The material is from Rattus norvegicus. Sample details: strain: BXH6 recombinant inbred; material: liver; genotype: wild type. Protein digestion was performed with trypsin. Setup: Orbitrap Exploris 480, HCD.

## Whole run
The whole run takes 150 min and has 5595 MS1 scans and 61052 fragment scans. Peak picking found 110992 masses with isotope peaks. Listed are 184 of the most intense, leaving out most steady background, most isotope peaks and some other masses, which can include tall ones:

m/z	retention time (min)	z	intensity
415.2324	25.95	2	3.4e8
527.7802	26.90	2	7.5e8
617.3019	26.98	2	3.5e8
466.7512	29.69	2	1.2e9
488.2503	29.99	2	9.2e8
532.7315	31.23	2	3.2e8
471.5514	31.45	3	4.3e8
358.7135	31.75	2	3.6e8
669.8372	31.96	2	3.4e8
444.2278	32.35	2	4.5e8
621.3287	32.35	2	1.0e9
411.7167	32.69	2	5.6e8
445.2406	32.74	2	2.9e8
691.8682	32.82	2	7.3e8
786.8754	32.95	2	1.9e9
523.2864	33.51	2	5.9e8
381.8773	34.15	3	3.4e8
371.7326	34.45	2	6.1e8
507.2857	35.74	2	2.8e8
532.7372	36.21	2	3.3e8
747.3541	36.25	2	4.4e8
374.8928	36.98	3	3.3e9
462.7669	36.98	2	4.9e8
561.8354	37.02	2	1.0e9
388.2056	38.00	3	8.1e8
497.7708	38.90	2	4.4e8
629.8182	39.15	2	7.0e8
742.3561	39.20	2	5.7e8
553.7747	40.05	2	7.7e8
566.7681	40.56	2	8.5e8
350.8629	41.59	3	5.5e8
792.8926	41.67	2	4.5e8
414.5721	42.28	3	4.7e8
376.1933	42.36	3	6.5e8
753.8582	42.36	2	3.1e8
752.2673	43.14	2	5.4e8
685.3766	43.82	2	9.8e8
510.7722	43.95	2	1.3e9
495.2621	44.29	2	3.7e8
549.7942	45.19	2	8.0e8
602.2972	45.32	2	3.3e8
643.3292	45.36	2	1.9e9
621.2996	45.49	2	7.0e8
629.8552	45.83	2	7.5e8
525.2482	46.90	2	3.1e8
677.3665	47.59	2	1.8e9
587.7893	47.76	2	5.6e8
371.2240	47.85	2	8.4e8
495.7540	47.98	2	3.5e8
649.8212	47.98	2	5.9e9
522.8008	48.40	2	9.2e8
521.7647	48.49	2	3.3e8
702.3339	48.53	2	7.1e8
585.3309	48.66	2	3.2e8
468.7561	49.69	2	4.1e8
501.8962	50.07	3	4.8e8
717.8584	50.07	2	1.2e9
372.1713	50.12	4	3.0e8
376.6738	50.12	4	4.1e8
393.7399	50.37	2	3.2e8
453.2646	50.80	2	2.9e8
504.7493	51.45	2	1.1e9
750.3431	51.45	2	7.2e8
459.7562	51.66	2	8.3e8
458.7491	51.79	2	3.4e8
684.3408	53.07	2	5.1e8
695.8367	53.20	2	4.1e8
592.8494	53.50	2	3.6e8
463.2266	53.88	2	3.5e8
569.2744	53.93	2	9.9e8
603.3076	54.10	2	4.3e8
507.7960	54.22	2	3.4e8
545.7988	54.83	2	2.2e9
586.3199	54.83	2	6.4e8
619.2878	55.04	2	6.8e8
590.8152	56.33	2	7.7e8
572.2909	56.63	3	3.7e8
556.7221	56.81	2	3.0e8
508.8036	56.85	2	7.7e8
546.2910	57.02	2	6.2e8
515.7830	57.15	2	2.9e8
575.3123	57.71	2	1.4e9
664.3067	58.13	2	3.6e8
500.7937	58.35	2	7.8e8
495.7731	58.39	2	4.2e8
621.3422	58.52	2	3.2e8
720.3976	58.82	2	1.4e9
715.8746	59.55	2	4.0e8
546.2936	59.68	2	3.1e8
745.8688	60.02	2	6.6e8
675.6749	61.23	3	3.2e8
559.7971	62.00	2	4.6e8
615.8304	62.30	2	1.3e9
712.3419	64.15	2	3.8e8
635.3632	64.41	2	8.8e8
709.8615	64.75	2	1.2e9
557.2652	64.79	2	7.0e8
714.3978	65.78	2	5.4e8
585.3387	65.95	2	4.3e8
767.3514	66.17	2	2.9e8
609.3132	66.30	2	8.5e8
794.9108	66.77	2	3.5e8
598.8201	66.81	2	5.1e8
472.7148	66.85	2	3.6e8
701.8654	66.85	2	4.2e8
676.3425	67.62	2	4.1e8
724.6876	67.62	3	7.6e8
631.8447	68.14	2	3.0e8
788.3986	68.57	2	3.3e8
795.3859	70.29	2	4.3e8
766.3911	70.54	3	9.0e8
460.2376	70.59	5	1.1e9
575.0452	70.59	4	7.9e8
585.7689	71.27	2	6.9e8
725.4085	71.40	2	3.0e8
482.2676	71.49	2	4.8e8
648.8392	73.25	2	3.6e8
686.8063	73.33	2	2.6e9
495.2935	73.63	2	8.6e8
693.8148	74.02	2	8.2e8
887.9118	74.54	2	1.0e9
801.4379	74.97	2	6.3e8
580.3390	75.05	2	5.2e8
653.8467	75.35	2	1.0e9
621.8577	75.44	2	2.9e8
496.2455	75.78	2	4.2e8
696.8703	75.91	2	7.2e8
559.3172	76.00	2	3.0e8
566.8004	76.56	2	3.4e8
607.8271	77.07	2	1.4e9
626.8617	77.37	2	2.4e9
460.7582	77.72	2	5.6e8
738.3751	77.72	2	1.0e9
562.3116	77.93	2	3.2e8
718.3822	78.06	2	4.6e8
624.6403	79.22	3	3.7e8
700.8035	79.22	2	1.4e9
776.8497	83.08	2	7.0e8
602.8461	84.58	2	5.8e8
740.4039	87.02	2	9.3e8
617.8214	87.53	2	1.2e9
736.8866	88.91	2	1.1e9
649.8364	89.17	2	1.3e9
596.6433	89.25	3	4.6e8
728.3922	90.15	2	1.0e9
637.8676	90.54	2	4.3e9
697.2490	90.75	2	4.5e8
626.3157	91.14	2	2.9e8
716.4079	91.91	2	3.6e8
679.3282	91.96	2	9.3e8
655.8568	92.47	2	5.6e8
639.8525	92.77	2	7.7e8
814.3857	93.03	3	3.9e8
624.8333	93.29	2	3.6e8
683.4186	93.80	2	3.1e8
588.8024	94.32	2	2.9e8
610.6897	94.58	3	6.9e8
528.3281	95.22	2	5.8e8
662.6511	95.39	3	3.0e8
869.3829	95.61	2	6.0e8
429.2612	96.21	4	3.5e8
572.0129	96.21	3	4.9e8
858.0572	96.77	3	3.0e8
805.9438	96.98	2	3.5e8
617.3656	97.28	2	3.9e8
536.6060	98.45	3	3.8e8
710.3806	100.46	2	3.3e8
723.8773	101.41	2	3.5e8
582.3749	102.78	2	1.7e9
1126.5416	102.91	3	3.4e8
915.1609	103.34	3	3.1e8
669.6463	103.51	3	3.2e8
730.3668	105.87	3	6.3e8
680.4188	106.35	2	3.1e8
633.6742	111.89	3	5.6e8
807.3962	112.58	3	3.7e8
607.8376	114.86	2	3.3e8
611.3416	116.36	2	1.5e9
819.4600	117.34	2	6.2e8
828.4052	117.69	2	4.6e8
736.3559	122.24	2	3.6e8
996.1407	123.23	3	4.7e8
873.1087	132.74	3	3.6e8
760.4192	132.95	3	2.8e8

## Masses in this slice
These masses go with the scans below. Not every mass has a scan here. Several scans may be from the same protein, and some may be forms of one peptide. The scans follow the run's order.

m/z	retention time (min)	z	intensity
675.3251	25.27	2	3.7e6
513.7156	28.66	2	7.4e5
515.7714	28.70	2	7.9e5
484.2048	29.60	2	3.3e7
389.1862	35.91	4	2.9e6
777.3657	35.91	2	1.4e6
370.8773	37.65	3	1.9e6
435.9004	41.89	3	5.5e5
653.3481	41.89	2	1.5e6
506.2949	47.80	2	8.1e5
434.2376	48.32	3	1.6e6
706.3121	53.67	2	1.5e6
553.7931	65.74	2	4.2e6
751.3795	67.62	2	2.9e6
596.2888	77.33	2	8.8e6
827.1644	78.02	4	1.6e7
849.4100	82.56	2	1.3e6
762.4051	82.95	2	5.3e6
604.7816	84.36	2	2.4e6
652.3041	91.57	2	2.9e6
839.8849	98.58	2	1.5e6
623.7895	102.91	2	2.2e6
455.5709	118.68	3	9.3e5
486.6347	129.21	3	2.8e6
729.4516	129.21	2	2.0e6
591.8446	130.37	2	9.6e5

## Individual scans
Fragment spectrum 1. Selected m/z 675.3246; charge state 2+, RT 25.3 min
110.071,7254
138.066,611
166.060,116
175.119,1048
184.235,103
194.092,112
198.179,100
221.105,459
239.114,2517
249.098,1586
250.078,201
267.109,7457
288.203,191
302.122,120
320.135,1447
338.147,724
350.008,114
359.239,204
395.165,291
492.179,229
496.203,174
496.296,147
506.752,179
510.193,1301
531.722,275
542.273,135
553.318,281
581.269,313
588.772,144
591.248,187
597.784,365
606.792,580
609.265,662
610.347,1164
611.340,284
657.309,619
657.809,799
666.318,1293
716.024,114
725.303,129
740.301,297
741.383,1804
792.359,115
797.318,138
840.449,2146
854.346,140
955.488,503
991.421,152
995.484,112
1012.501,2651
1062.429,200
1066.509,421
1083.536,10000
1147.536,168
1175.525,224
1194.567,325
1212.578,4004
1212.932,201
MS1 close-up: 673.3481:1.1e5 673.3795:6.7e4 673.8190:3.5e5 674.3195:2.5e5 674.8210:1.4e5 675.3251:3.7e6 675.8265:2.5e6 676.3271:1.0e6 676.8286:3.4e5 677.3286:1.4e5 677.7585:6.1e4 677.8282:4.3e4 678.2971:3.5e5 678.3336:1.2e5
Identified fragments: 175.12 y1; 288.20 y2; 359.24 y3; 496.30 y4; 553.32 y5; 610.35 y6; 741.38 y7; 840.45 y8; 955.49 y9; 1012.50 y10; 506.75 y10(2+); 1083.54 y11; 542.27 y11(2+); 1212.58 y12; 606.79 y12(2+); 267.11 b2; 338.15 b3; 395.17 b4; 510.19 b5; 609.27 b6; 740.30 b7; 797.32 b8; 854.35 b9; 496.20 b10(2+); 1062.43 b11; 531.72 b11(2+); 1175.53 b12; 995.48 y10-NH3; 1066.51 y11-NH3; 1194.57 y12-H2O; 597.78 y12-H2O(2+); 249.10 b2-H2O; 320.14 b3-H2O; 492.18 b5-H2O; 591.25 b6-H2O; 239.11 a2; 581.27 a6; 1147.54 a12; 666.32 precursor-H2O(2+); 110.07 immonium H
ID: HEAGDVMGGHAIR (0.99)
From: Cathepsin B (Ctsb, P00787)

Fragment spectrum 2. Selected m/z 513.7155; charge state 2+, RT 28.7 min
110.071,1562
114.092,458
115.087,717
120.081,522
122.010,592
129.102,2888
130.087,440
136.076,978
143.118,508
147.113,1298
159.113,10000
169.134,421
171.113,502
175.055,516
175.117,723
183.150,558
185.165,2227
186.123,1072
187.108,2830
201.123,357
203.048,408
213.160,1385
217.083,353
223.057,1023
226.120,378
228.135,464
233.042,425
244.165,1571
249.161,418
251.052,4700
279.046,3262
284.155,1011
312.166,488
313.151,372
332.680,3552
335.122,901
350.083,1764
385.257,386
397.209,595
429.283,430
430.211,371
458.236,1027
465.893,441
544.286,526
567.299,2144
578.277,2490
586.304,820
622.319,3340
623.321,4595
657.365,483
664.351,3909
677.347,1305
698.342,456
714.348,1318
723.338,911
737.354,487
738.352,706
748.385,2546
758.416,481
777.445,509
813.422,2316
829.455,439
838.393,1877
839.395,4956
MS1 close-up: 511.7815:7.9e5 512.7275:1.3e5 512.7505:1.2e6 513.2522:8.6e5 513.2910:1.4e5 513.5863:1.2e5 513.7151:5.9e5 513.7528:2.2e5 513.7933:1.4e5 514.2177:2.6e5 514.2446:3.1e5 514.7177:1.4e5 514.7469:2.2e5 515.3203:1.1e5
Identified fragments: 147.11 y1; 244.17 y2; 429.28 y4; 578.28 y5; 677.35 y6; 748.39 y7; 279.05 b2; 350.08 b3; 129.10 y1-H2O; 130.09 y1-NH3; 430.21 y8-H2O(2+); 122.01 a1; 251.05 a2; 335.12 int(C[Methylthio]GK)
ID: C[Methylthio]EAVC[Methylthio]GKPK (0.99)
From: Haptoglobin (Hp, P06866)
Likely co-fragmented peptide: TPATLGPNTR, charge 2, m/z 514.28; its peaks: 175.12 y1; 544.29 y5; 657.37 y6; 758.42 y7; 829.46 y8

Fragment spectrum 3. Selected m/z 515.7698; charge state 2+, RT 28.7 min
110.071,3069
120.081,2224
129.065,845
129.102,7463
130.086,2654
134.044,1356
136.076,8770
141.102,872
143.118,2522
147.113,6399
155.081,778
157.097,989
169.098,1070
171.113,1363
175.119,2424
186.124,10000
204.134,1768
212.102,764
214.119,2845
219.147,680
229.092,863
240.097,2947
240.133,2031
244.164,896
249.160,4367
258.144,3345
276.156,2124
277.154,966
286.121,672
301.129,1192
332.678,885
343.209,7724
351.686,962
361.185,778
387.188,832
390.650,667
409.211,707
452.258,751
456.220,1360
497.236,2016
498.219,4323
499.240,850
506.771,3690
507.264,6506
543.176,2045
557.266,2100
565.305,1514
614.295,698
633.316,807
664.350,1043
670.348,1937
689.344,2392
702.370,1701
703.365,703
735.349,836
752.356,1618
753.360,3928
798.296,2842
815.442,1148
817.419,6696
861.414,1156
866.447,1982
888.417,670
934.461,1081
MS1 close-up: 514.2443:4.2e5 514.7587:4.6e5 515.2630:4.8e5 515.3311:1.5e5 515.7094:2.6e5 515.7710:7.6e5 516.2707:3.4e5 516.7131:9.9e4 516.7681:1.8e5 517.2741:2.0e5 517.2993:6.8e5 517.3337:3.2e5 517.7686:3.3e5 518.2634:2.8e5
Identified fragments: 147.11 y1; 204.13 y2; 456.22 y4; 557.27 y5; 670.35 y6; 817.42 y7; 409.21 y7(2+); 214.12 b2; 361.19 b3; 129.10 y1-H2O; 130.09 y1-NH3; 186.12 a2; 110.07 immonium H; 120.08 immonium F
ID: NVFLTHDGK (0.99)
From: NIMA-related kinase 3 (Nek3, D3ZTD6)

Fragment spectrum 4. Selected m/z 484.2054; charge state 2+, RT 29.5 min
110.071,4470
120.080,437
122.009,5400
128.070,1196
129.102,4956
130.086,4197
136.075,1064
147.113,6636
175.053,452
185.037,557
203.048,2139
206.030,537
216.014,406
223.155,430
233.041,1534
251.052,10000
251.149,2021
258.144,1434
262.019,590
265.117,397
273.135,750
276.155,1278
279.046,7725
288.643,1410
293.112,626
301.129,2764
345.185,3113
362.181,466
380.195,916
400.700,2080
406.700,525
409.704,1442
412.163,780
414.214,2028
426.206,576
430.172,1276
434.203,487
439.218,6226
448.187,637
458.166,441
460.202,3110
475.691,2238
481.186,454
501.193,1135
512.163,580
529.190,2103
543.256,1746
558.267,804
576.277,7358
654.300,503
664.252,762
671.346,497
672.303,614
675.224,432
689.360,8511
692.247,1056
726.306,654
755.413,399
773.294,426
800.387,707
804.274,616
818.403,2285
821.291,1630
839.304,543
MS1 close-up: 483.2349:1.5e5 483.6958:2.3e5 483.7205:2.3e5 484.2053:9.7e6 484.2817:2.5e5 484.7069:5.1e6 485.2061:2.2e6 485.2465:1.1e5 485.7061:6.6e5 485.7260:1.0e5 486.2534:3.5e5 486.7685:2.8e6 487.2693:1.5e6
Identified fragments: 147.11 y1; 276.16 y2; 439.22 y3; 576.28 y4; 288.64 y4(2+); 689.36 y5; 345.19 y5(2+); 818.40 y6; 409.70 y6(2+); 279.05 b2; 529.19 b4; 692.25 b5; 821.29 b6; 129.10 y1-H2O; 130.09 y1-NH3; 258.14 y2-H2O; 558.27 y4-H2O; 671.35 y5-H2O; 800.39 y6-H2O; 400.70 y6-H2O(2+); 122.01 a1; 251.05 a2; 501.19 a4; 664.25 a5; 475.69 precursor-NH3(2+); 223.16 int(LH-CO); 251.15 int(LH); 265.12 int(YE-CO); 273.14 int(HY-CO); 293.11 int(YE); 301.13 int(HY); 362.18 int(ELH-H2O); 380.20 int(ELH); 412.16 int(HYE-H2O); 414.21 int(LHY); 430.17 int(HYE); 543.26 int(ELHY); 110.07 immonium H; 136.08 immonium Y
ID: C[Methylthio]ELHYEK (0.99)
From: Haptoglobin (Hp, P06866)

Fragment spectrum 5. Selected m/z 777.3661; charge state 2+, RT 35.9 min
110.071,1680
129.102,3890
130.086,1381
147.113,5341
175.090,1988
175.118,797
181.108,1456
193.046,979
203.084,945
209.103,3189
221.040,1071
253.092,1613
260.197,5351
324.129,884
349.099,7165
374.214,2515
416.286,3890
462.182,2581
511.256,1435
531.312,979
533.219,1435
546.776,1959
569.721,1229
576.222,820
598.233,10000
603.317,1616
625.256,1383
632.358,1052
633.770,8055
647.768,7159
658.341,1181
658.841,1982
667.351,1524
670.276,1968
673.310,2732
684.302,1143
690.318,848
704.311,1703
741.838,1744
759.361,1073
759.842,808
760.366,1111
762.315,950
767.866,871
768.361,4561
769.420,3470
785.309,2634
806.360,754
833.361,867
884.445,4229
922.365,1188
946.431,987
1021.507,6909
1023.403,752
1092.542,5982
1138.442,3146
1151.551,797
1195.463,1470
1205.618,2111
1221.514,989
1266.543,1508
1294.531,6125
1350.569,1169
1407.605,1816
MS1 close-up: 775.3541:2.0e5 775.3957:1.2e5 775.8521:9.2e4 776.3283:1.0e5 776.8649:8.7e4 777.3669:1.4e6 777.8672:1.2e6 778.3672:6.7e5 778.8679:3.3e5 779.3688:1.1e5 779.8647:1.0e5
Identified fragments: 147.11 y1; 260.20 y2; 416.29 y4; 531.31 y5; 632.36 y6; 769.42 y7; 884.45 y8; 1021.51 y9; 511.26 y9(2+); 1092.54 y10; 546.78 y10(2+); 1205.62 y11; 603.32 y11(2+); 667.35 y12(2+); 741.84 y13(2+); 221.04 b2; 349.10 b3; 462.18 b4; 533.22 b5; 670.28 b6; 785.31 b7; 922.37 b8; 1023.40 b9; 1138.44 b10; 569.72 b10(2+); 1195.46 b11; 598.23 b11(2+); 1294.53 b12; 647.77 b12(2+); 1407.61 b13; 704.31 b13(2+); 129.10 y1-H2O; 130.09 y1-NH3; 658.34 y12-H2O(2+); 658.84 y12-NH3(2+); 193.05 a2; 768.36 precursor-H2O(2+); 181.11 int(AH-CO); 209.10 int(AH); 253.09 int(HD); 324.13 int(AHD); 110.07 immonium H
ID: AC[Methylthio]QLAHDHTDGVIK (0.99)
From: Cytochrome P450 4A10 (Cyp4a10, P08516)

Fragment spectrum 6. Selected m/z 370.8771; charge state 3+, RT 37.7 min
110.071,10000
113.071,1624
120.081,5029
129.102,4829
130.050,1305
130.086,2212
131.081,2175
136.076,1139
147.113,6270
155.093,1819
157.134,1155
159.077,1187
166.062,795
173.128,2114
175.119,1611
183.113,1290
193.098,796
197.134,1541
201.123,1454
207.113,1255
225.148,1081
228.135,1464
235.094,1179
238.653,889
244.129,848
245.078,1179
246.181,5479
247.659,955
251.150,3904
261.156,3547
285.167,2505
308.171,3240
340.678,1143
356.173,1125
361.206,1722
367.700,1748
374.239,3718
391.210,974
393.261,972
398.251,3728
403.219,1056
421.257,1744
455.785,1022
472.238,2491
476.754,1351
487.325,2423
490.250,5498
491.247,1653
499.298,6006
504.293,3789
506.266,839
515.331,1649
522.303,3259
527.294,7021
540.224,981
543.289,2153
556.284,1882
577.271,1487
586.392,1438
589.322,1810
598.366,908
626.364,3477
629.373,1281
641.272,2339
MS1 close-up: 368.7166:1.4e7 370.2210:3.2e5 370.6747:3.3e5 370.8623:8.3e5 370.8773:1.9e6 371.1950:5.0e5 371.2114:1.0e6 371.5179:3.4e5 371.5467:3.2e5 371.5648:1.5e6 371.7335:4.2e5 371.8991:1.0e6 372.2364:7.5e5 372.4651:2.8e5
Identified fragments: 147.11 y1; 246.18 y2; 361.21 y3; 490.25 y4; 589.32 y5; 251.15 b2; 308.17 b3; 421.26 b4; 522.30 b5; 129.10 y1-H2O; 130.09 y1-NH3; 472.24 y4-H2O; 504.29 b5-H2O; 393.26 a4; 110.07 immonium H
ID: IHGITVEDVK (0.99)
From: Complement C8 alpha chain (C8a, D3ZWD6)

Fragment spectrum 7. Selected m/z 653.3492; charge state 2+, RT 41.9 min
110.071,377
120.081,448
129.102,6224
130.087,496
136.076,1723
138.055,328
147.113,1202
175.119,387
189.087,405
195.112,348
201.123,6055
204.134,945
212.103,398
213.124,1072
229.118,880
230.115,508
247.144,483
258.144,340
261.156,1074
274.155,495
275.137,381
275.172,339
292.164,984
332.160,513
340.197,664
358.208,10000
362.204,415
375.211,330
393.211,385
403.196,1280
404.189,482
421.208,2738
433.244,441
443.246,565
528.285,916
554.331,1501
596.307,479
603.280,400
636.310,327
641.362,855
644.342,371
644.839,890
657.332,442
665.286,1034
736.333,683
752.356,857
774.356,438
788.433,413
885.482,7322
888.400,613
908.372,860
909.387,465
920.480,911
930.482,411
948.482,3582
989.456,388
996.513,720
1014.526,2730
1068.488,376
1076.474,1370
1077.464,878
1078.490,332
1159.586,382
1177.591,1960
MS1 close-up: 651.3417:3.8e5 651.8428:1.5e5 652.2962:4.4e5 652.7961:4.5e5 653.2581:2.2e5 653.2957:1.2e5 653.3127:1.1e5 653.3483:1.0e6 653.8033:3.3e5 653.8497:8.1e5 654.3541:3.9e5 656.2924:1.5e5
Identified fragments: 147.11 y1; 204.13 y2; 261.16 y3; 358.21 y4; 554.33 y6; 641.36 y7; 788.43 y8; 885.48 y9; 443.25 y9(2+); 1014.53 y10; 1177.59 y11; 292.16 b2; 421.21 b3; 752.36 b6; 948.48 b8; 1159.59 b11; 129.10 y1-H2O; 130.09 y1-NH3; 340.20 y4-H2O; 996.51 y10-H2O; 274.16 b2-H2O; 275.14 b2-NH3; 403.20 b3-H2O; 930.48 b8-H2O; 393.21 a3; 644.34 precursor-H2O(2+); 644.84 precursor-NH3(2+); 212.10 int(PGG); 332.16 int(PFS); 528.29 int(PFSPV); 120.08 immonium F; 136.08 immonium Y
ID: KYEPFSPVPGGK (0.99)
From: Complement factor H-related 1 (Cfhr1, F7ESI5)

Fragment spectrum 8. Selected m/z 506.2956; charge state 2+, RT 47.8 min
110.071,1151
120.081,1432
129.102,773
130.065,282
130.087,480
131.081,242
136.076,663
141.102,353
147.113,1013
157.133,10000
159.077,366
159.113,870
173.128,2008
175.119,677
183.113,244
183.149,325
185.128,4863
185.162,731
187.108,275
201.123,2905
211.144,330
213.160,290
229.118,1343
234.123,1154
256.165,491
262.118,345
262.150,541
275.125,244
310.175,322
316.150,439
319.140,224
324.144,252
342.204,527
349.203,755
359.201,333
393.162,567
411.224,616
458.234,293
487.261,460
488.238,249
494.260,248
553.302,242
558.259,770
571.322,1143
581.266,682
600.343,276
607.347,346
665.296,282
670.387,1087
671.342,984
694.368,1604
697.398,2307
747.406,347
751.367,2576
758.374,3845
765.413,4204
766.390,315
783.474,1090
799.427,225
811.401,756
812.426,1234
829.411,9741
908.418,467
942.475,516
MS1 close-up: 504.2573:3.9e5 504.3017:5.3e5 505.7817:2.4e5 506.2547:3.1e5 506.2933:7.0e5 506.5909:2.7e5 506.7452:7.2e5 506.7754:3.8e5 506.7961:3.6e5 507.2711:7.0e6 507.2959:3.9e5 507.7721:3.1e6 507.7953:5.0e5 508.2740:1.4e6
Identified fragments: 147.11 y1; 458.23 y4; 571.32 y5; 670.39 y6; 783.47 y7; 229.12 b2; 342.20 b3; 129.10 y1-H2O; 130.09 y1-NH3; 553.30 y5-H2O; 201.12 a2; 110.07 immonium H
ID: DILVLSSHK (0.99)
From: Zinc finger protein 638 (Zfp638, A0ABK0LYF2)

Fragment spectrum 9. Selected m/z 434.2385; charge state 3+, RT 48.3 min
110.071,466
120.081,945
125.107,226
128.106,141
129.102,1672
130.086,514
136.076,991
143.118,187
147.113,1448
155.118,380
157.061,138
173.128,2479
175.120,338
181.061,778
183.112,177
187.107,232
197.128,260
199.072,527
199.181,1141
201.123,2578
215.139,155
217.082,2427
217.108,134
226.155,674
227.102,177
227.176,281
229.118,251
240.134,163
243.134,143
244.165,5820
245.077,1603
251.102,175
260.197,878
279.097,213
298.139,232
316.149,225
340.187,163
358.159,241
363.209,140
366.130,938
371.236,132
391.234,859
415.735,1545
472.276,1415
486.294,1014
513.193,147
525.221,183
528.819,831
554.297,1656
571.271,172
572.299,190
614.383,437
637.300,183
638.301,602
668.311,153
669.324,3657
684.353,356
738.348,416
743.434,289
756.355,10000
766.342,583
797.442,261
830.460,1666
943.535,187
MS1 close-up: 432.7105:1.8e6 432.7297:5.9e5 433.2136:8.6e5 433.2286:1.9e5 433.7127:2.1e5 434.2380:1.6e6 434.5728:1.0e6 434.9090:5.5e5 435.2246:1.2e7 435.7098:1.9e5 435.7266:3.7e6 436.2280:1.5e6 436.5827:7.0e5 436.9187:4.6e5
Identified fragments: 147.11 y1; 260.20 y2; 486.29 y4; 614.38 y5; 743.43 y6; 830.46 y7; 415.74 y7(2+); 472.28 y8(2+); 528.82 y9(2+); 245.08 b2; 358.16 b3; 129.10 y1-H2O; 130.09 y1-NH3; 363.21 y6-H2O(2+); 217.08 a2; 340.19 int(PEI)
ID: DELLSEKPEIK (0.99)
From: Nuclear factor 1 (Nfib, A0ABK0M4W7)

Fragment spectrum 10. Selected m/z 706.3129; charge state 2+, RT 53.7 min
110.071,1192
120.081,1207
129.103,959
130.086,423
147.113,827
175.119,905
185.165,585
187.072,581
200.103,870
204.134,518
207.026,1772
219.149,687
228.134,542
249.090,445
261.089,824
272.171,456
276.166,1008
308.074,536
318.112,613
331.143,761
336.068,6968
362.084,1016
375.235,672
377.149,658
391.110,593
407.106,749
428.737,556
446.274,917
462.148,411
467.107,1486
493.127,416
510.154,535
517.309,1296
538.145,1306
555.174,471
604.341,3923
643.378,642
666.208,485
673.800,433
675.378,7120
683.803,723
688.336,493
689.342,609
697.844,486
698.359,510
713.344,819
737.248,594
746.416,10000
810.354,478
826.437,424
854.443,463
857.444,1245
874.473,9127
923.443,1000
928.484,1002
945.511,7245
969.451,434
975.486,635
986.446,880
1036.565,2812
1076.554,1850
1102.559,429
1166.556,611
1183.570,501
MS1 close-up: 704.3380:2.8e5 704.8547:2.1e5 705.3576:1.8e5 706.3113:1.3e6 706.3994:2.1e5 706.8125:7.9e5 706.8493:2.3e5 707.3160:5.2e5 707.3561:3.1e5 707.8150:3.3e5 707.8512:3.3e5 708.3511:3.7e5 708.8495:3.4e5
Identified fragments: 175.12 y1; 276.17 y2; 375.24 y3; 446.27 y4; 517.31 y5; 604.34 y6; 675.38 y7; 746.42 y8; 874.47 y9; 945.51 y10; 1076.55 y11; 207.03 b2; 336.07 b3; 467.11 b4; 538.15 b5; 666.21 b6; 737.25 b7; 857.44 y9-NH3; 428.74 y9-H2O(2+); 928.48 y10-NH3; 308.07 a3; 510.15 a5; 187.07 int(GE); 200.10 int(AQ); 261.09 int(EM); 318.11 int(GEM); 331.14 int(MAQ)
ID: C[Methylthio]GEMAQAASAAVTR (0.99)
From: Valine--tRNA ligase (Vars1, Q04462)

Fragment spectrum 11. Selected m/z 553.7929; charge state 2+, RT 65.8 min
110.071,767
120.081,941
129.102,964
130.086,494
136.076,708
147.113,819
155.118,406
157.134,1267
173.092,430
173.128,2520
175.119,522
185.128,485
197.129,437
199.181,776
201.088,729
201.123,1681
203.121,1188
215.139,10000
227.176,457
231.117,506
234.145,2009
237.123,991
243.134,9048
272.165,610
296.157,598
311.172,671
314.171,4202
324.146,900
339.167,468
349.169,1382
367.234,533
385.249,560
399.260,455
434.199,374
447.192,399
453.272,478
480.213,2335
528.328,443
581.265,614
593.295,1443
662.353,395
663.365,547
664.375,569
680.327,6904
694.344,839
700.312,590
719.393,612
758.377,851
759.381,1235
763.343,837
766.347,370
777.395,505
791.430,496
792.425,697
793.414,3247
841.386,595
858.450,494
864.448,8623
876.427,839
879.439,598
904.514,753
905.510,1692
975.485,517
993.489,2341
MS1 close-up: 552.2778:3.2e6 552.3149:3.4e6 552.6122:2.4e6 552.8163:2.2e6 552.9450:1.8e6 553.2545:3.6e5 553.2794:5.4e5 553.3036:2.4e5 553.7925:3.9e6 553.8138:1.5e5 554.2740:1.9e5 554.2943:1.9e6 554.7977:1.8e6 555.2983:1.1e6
Identified fragments: 147.11 y1; 234.15 y2; 349.17 y3; 480.21 y4; 593.30 y5; 680.33 y6; 793.41 y7; 864.45 y8; 993.49 y9; 243.13 b2; 314.17 b3; 129.10 y1-H2O; 130.09 y1-NH3; 975.49 y9-H2O; 296.16 b3-H2O; 215.14 a2; 157.13 int(AI-CO); 173.09 int(EA-CO); 173.13 int(IS-CO); 185.13 int(AI); 201.09 int(EA); 201.12 int(IS); 447.19 int(SIMD)
ID: LEAISIMDSK (0.99)
From: Valine--tRNA ligase (Vars1, Q04462)

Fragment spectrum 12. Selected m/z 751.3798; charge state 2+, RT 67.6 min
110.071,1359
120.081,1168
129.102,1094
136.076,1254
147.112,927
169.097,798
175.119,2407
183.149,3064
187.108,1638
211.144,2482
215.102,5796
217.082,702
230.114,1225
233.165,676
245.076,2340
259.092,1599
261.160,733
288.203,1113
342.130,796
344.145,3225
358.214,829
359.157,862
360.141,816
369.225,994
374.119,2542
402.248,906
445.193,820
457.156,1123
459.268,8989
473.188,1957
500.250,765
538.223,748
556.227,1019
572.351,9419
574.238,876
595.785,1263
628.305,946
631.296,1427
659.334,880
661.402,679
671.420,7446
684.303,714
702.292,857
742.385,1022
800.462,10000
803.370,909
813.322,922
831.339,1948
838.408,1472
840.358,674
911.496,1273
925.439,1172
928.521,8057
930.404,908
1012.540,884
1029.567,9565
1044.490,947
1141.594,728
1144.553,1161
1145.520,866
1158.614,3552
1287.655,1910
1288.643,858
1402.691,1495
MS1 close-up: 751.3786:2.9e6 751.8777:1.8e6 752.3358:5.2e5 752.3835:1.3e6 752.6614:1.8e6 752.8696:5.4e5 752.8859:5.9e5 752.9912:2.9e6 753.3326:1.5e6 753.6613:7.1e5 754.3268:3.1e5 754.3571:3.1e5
Identified fragments: 175.12 y1; 288.20 y2; 402.25 y3; 459.27 y4; 572.35 y5; 671.42 y6; 800.46 y7; 928.52 y8; 1029.57 y9; 1158.61 y10; 1287.66 y11; 1402.69 y12; 215.10 b2; 344.15 b3; 473.19 b4; 574.24 b5; 702.29 b6; 831.34 b7; 930.40 b8; 911.50 y8-NH3; 1012.54 y9-NH3; 1141.59 y10-NH3; 556.23 b5-H2O; 813.32 b7-H2O; 187.11 a2; 445.19 a4; 217.08 int(DE-CO); 230.11 int(TQ); 245.08 int(DE); 259.09 int(EE); 342.13 int(EET-H2O); 359.16 int(ETQ); 360.14 int(EET); 374.12 int(DEE)
ID: VDEETQEVLGNLR (0.99)
From: 45 kDa calcium-binding protein (Sdf4, Q91ZS3)

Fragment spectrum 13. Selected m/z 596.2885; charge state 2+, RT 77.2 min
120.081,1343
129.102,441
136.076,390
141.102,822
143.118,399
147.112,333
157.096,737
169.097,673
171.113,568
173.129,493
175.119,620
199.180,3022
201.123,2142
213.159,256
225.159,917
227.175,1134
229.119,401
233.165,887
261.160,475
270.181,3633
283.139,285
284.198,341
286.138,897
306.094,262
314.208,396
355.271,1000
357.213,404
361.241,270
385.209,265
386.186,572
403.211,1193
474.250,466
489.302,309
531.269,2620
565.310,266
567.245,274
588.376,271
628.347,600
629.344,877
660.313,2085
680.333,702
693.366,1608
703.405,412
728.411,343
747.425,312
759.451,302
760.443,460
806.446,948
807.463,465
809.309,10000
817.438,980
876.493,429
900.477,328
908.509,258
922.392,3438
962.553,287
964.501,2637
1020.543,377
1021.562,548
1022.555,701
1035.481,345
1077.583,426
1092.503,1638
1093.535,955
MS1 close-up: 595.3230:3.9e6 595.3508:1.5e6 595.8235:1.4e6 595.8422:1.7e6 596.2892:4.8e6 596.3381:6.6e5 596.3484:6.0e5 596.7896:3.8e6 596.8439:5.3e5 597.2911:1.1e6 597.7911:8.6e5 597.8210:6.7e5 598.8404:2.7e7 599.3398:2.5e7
Identified fragments: 175.12 y1; 403.21 y3; 474.25 y4; 531.27 y5; 660.31 y6; 809.31 y7; 922.39 y8; 1035.48 y9; 1092.50 y10; 157.10 b2; 270.18 b3; 386.19 y3-NH3; 129.10 a2; 141.10 int(AP-CO); 143.12 int(GL-CO); 169.10 int(AP); 171.11 int(GL); 199.18 int(LI-CO); 227.18 int(LI); 284.20 int(GLI)
ID: VGLIC[Methylthio]EGAPMR (0.99)
From: Aminomethyltransferase (Amt, Q5XI85)

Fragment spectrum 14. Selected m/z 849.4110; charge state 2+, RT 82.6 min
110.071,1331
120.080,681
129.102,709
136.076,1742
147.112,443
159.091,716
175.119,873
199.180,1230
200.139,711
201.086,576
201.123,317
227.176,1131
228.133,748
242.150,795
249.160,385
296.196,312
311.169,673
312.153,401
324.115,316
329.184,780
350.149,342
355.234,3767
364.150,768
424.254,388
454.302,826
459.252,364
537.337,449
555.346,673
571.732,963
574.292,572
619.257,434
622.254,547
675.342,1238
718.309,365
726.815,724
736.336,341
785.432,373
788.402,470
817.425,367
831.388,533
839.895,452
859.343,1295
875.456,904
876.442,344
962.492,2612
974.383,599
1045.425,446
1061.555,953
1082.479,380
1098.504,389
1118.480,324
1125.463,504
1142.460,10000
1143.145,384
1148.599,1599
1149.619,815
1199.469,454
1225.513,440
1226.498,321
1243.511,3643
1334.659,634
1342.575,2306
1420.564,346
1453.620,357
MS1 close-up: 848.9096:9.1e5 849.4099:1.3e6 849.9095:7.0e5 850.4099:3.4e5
Identified fragments: 175.12 y1; 574.29 y5; 675.34 y6; 875.46 y8; 962.49 y9; 1061.56 y10; 1148.60 y11; 1334.66 y12; 201.09 b2; 364.15 b3; 736.34 b6; 619.26 b5-H2O; 718.31 b6-H2O; 136.08 immonium Y; 159.09 immonium W
ID: AEYWSVSSLTGENVR (0.99)
From: Ras-related protein Rab-34 (Rab34, Q5U1Y1)
Likely co-fragmented peptide: LLQVTPADSGEYVC[Methylthio]R, charge 2, m/z 848.91; its peaks: 227.18 b2; 324.12 y2; 355.23 b3; 454.30 b4; 555.35 b5; 859.34 y7; 1142.46 y10; 1243.51 y11; 1342.58 y12

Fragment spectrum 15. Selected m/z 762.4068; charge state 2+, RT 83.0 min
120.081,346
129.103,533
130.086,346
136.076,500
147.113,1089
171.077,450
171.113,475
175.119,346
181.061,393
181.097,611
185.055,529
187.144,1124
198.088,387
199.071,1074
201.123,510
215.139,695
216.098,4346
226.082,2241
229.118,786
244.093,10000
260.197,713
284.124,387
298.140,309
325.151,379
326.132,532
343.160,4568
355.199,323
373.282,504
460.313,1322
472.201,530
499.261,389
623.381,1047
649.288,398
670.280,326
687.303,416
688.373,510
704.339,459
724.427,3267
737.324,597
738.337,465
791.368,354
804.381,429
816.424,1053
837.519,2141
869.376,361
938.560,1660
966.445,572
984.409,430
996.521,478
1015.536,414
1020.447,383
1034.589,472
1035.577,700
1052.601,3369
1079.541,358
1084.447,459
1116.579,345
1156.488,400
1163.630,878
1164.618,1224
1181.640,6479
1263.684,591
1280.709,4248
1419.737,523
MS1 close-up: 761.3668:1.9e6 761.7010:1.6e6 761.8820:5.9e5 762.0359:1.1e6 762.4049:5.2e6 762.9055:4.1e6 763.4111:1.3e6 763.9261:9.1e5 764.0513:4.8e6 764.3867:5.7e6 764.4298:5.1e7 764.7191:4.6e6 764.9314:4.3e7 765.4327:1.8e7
Identified fragments: 147.11 y1; 260.20 y2; 373.28 y3; 460.31 y4; 623.38 y5; 724.43 y6; 837.52 y7; 938.56 y8; 1052.60 y9; 1181.64 y10; 1280.71 y11; 244.09 b2; 343.16 b3; 472.20 b4; 687.30 b6; 129.10 y1-H2O; 130.09 y1-NH3; 1034.59 y9-H2O; 1035.58 y9-NH3; 1163.63 y10-H2O; 1164.62 y10-NH3; 1263.68 y11-NH3; 226.08 b2-H2O; 325.15 b3-H2O; 326.13 b3-NH3; 670.28 b6-NH3; 216.10 a2; 187.14 int(TI-CO); 201.12 int(SL); 215.14 int(TI); 229.12 int(EV); 136.08 immonium Y
ID: NEVENTITYSLLK (0.99)
From: Low affinity immunoglobulin gamma Fc region receptor II (Fcgr2, Q63203)

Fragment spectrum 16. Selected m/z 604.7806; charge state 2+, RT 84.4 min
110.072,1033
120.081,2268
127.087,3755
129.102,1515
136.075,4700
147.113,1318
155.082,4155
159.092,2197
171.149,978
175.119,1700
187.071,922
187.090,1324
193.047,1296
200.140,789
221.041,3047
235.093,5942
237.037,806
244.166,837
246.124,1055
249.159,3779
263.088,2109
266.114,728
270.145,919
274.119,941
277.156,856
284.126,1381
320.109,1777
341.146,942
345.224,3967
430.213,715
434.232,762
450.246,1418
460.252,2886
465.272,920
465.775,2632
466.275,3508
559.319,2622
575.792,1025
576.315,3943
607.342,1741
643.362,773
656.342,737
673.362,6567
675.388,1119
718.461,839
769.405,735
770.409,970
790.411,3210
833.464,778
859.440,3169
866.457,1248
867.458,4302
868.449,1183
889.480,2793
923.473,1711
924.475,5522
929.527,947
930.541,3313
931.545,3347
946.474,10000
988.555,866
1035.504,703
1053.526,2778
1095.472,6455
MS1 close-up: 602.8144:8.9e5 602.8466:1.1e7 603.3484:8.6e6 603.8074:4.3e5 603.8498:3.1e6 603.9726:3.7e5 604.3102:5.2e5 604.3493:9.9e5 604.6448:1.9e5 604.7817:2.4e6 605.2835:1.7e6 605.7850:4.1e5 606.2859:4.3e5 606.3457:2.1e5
Identified fragments: 175.12 y1; 345.22 y3; 460.25 y4; 559.32 y5; 673.36 y6; 859.44 y7; 946.47 y8; 1095.47 y9; 263.09 b2; 656.34 y6-NH3; 235.09 a2; 159.09 immonium W
ID: IC[Methylthio]SWNVDGLR (0.99)
From: DNA repair nuclease/redox regulator APEX1 (Apex1, P43138)

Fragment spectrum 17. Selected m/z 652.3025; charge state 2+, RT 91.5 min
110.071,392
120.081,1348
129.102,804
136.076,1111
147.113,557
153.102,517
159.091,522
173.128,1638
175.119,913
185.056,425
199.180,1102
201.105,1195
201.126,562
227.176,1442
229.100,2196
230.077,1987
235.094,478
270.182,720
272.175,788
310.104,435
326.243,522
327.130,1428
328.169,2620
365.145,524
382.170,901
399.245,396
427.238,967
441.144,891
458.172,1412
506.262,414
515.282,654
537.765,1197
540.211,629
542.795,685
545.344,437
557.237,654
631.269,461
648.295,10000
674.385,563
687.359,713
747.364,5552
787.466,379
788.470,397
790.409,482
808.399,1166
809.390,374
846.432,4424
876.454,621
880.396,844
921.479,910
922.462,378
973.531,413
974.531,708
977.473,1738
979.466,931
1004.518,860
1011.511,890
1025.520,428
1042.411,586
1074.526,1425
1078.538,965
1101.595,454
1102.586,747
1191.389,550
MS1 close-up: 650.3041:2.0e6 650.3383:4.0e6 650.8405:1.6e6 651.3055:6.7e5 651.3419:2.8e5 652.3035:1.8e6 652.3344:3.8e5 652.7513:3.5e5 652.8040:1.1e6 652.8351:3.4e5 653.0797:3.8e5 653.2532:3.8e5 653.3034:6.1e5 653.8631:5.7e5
Identified fragments: 175.12 y1; 648.30 y5; 747.36 y6; 846.43 y7; 977.47 y8; 1074.53 y9; 537.77 y9(2+); 230.08 b2; 327.13 b3; 458.17 b4; 557.24 b5; 631.27 y5-NH3; 310.10 b3-NH3; 441.14 b4-NH3; 540.21 b5-NH3; 201.11 int(PM-CO); 229.10 int(PM); 328.17 int(PMV); 427.24 int(PMVV)
ID: DNPMVVPLC[Methylthio]NR (0.99)
From: Valine--tRNA ligase (Vars1, Q04462)
Likely co-fragmented peptide: TVQDALESLVAR, charge 2, m/z 651.36; its peaks: 545.34 y5; 674.39 y6; 787.47 y7; 973.53 y9; 1101.60 y10

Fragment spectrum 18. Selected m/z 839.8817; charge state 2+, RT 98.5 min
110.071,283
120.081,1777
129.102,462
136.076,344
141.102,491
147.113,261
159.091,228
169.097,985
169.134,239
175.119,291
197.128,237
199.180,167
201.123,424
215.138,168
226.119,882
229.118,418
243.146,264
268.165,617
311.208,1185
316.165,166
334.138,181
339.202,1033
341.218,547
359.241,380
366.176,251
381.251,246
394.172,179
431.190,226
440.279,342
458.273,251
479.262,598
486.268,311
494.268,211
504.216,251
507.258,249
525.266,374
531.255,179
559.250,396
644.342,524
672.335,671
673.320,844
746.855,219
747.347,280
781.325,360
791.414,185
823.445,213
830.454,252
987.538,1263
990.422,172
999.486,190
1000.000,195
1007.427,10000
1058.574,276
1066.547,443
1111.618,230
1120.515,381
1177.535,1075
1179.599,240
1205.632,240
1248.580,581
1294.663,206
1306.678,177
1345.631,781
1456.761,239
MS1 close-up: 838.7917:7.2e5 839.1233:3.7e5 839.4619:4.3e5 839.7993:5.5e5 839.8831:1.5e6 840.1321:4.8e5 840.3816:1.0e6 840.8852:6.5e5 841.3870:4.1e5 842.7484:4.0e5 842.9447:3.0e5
Identified fragments: 175.12 y1; 359.24 y3; 781.33 y7; 1007.43 y9; 504.22 y9(2+); 1120.52 y10; 1177.54 y11; 1248.58 y12; 1345.63 y13; 673.32 y13(2+); 746.86 y14(2+); 334.14 b3; 431.19 b4; 559.25 b6; 672.34 b7; 531.26 a6; 644.34 a7; 141.10 int(PA-CO); 169.10 int(PA); 226.12 int(PAG); 268.17 int(GIP); 316.17 int(FPA); 339.20 int(PAGI); 120.08 immonium F
ID: ADFPAGIPEC[Methylthio]GTDALR (0.99)
From: Valine--tRNA ligase (Vars1, Q04462)

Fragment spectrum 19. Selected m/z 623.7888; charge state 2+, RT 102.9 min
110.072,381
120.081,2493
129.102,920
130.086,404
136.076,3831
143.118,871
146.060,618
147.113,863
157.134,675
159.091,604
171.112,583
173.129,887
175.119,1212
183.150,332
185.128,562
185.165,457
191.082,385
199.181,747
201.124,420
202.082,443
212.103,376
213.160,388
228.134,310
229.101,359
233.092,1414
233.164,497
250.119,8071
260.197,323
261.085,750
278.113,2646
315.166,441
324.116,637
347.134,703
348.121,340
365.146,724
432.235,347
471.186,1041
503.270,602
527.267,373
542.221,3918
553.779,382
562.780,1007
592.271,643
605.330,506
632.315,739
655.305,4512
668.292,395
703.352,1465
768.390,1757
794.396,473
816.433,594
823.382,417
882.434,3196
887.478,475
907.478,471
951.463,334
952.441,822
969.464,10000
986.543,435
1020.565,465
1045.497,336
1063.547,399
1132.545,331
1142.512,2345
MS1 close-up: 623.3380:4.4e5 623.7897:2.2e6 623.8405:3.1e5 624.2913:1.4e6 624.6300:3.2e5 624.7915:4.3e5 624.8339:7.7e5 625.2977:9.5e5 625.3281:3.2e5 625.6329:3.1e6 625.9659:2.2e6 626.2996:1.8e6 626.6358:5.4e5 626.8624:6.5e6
Identified fragments: 175.12 y1; 324.12 y2; 471.19 y3; 542.22 y4; 655.31 y5; 768.39 y6; 882.43 y7; 969.46 y8; 278.11 b2; 365.15 b3; 592.27 b5; 951.46 y8-H2O; 952.44 y8-NH3; 261.09 b2-NH3; 347.13 b3-H2O; 348.12 b3-NH3; 250.12 a2; 157.13 int(LA-CO); 185.13 int(LA); 202.08 int(SN); 228.13 int(NL); 315.17 int(SNL); 120.08 immonium F; 136.08 immonium Y
ID: NYSNLLAFC[Methylthio]R (0.99)
From: Metaxin-2 (Mtx2, F7FAZ7)

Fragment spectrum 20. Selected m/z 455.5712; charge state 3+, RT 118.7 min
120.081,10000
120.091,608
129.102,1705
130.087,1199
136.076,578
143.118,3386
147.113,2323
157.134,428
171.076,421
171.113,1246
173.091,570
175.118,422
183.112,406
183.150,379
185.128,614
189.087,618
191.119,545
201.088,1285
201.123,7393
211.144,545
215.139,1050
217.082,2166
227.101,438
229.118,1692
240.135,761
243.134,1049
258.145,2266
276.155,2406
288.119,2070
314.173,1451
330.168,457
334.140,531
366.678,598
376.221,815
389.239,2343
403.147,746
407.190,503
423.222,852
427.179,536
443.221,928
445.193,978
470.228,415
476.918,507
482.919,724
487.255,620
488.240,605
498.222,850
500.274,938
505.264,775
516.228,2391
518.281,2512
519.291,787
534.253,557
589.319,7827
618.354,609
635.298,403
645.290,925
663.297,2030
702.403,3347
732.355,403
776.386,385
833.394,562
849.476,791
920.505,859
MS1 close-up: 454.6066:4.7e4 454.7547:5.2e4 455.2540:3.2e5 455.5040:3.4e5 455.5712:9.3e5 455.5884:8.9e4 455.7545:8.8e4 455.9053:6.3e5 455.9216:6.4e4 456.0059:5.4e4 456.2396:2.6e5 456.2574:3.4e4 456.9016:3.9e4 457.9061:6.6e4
Identified fragments: 147.11 y1; 276.16 y2; 389.24 y3; 518.28 y4; 589.32 y5; 702.40 y6; 849.48 y7; 920.51 y8; 229.12 b2; 330.17 b3; 445.19 b4; 516.23 b5; 663.30 b6; 776.39 b7; 129.10 y1-H2O; 130.09 y1-NH3; 258.15 y2-H2O; 500.27 y4-H2O; 427.18 b4-H2O; 498.22 b5-H2O; 645.29 b6-H2O; 201.12 a2; 157.13 int(LA-CO); 173.09 int(AE-CO); 185.13 int(LA); 189.09 int(TD-CO); 201.09 int(AE); 215.14 int(LT); 217.08 int(TD); 243.13 int(EI); 288.12 int(TDA); 314.17 int(LAE); 334.14 int(DAF); 120.08 immonium F
ID: DLTDAFLAEIEK (0.99)
From: Cytochrome P450 2D3 (Cyp2d3, P12938)

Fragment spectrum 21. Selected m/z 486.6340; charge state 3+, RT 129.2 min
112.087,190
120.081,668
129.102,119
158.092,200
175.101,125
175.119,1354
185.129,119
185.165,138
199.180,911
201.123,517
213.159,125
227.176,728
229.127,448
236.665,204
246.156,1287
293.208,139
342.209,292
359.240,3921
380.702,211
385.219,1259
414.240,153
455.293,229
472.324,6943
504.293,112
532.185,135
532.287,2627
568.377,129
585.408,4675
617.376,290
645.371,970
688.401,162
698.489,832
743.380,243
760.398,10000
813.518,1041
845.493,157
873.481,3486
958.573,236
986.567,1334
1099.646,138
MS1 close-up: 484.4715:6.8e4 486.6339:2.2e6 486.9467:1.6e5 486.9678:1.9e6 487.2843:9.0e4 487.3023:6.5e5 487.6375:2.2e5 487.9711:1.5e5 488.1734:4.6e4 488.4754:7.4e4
Identified fragments: 175.12 y1; 246.16 y2; 359.24 y3; 472.32 y4; 236.67 y4(2+); 585.41 y5; 293.21 y5(2+); 698.49 y6; 813.52 y7; 385.22 b3; 532.29 b4; 645.37 b5; 760.40 b6; 380.70 b6(2+); 873.48 b7; 986.57 b8; 1099.65 b9; 158.09 y1-NH3; 229.13 y2-NH3; 342.21 y3-NH3; 455.29 y4-NH3; 568.38 y5-NH3; 504.29 a4; 617.38 a5; 845.49 a7; 958.57 a8; 185.13 int(LA); 199.18 int(IL-CO); 227.18 int(IL); 112.09 immonium R-NH3; 120.08 immonium F
ID: RLDFLDILLLAR (0.99)
From: Cytochrome P450 4A10 (Cyp4a10, P08516)

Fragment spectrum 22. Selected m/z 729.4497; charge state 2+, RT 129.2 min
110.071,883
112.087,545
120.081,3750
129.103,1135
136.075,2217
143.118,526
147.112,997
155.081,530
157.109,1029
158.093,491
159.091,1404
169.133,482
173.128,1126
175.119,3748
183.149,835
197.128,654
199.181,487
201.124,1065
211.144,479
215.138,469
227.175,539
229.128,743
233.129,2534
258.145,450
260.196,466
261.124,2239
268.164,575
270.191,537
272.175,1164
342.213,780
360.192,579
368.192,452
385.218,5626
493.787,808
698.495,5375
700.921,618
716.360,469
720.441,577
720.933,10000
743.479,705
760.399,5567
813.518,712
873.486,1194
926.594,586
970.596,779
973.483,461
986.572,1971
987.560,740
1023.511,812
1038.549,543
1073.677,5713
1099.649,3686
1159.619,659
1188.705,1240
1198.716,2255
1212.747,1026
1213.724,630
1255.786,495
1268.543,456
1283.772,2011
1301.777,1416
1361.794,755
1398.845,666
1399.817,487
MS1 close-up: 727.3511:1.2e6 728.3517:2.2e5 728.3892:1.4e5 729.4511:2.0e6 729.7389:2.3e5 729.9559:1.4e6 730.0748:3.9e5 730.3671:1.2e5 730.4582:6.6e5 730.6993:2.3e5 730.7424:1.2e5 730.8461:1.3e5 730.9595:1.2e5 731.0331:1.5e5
The same neutral mass as scan 21, in a different charge state and at about the same time. The peaks in common include scan 21's b3, b6, b7, b8, b9, y1, y6 and y7.
Identified fragments: 175.12 y1; 698.50 y6; 813.52 y7; 926.59 y8; 1073.68 y9; 1188.71 y10; 1301.78 y11; 270.19 b2; 385.22 b3; 760.40 b6; 873.49 b7; 986.57 b8; 493.79 b8(2+); 1099.65 b9; 1212.75 b10; 1283.77 b11; 157.11 y1-H2O; 158.09 y1-NH3; 229.13 y2-NH3; 342.21 y3-NH3; 368.19 b3-NH3; 720.44 precursor-H2O(2+); 720.93 precursor-NH3(2+); 199.18 int(IL-CO); 227.18 int(IL); 112.09 immonium R-NH3; 120.08 immonium F
ID: RLDFLDILLLAR (0.99)
From: Cytochrome P450 4A10 (Cyp4a10, P08516)

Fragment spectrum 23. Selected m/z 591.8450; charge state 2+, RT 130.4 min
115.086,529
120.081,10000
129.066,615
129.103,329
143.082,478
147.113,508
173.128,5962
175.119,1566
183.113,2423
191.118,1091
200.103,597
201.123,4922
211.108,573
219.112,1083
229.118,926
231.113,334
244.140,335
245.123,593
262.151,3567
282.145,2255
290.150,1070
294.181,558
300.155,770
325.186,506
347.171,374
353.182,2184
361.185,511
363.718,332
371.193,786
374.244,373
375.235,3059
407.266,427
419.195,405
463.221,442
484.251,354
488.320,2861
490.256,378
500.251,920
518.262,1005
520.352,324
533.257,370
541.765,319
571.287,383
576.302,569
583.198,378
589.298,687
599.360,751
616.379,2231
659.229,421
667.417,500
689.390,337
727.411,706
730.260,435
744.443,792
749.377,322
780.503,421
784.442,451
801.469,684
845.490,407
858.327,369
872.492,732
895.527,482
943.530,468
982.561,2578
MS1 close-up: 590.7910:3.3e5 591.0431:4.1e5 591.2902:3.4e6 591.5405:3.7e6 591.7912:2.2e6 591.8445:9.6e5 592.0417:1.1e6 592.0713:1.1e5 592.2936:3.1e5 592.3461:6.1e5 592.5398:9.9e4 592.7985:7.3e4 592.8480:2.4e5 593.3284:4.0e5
Identified fragments: 147.11 y1; 294.18 y2; 407.27 y3; 520.35 y4; 667.42 y5; 780.50 y6; 895.53 y7; 982.56 y8; 201.12 b2; 129.10 y1-H2O; 183.11 b2-H2O; 173.13 a2; 229.12 int(DI); 374.24 int(IFL); 463.22 int(SDIF); 120.08 immonium F
ID: SLSDIFLLFK (0.99)
From: Translation initiation factor eIF2 assembly protein (Cdc123, Q62834)

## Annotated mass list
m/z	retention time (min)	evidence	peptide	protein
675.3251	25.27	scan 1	HEAGDVMGGHAIR	Ctsb
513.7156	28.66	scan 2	C[Methylthio]EAVC[Methylthio]GKPK	Hp
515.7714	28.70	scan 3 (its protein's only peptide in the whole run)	NVFLTHDGK	Nek3 (rests on one peptide)
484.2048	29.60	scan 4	C[Methylthio]ELHYEK	Hp
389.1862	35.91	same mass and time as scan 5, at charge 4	AC[Methylthio]QLAHDHTDGVIK	Cyp4a10
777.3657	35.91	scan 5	AC[Methylthio]QLAHDHTDGVIK	Cyp4a10
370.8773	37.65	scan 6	IHGITVEDVK	C8a
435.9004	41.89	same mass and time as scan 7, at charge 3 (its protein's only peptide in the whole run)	KYEPFSPVPGGK	Cfhr1 (rests on one peptide)
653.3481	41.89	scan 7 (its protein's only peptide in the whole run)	KYEPFSPVPGGK	Cfhr1 (rests on one peptide)
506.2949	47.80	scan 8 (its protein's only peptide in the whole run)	DILVLSSHK	Zfp638 (rests on one peptide)
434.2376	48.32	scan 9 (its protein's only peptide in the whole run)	DELLSEKPEIK	Nfib (rests on one peptide)
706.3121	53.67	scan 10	C[Methylthio]GEMAQAASAAVTR	Vars1
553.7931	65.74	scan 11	LEAISIMDSK	Vars1
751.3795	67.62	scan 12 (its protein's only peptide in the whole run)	VDEETQEVLGNLR	Sdf4 (rests on one peptide)
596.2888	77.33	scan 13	VGLIC[Methylthio]EGAPMR	Amt
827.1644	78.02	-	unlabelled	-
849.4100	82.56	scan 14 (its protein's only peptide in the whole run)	AEYWSVSSLTGENVR	Rab34 (rests on one peptide)
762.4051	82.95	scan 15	NEVENTITYSLLK	Fcgr2
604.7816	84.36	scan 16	IC[Methylthio]SWNVDGLR	Apex1
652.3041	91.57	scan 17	DNPMVVPLC[Methylthio]NR	Vars1
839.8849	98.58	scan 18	ADFPAGIPEC[Methylthio]GTDALR	Vars1
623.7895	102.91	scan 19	NYSNLLAFC[Methylthio]R	Mtx2
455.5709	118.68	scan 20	DLTDAFLAEIEK	Cyp2d3
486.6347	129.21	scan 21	RLDFLDILLLAR	Cyp4a10
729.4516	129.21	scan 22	RLDFLDILLLAR	Cyp4a10
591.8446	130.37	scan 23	SLSDIFLLFK	Cdc123

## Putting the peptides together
- Scans 2 and 4: 2 peptides of Haptoglobin (Hp, P06866). These scans cover residues 86-94 and 250-256 of its 347 residues.
- Scans 5, 21 and 22: 2 peptides of Cytochrome P450 4A10 (Cyp4a10, P08516). These scans cover residues 254-267 and 287-298 of its 509 residues.
- Scans 10, 11, 17 and 18: 4 peptides of Valine--tRNA ligase (Vars1, Q04462). These scans cover residues 609-618, 655-665, 682-695 and 908-923 of its 1264 residues.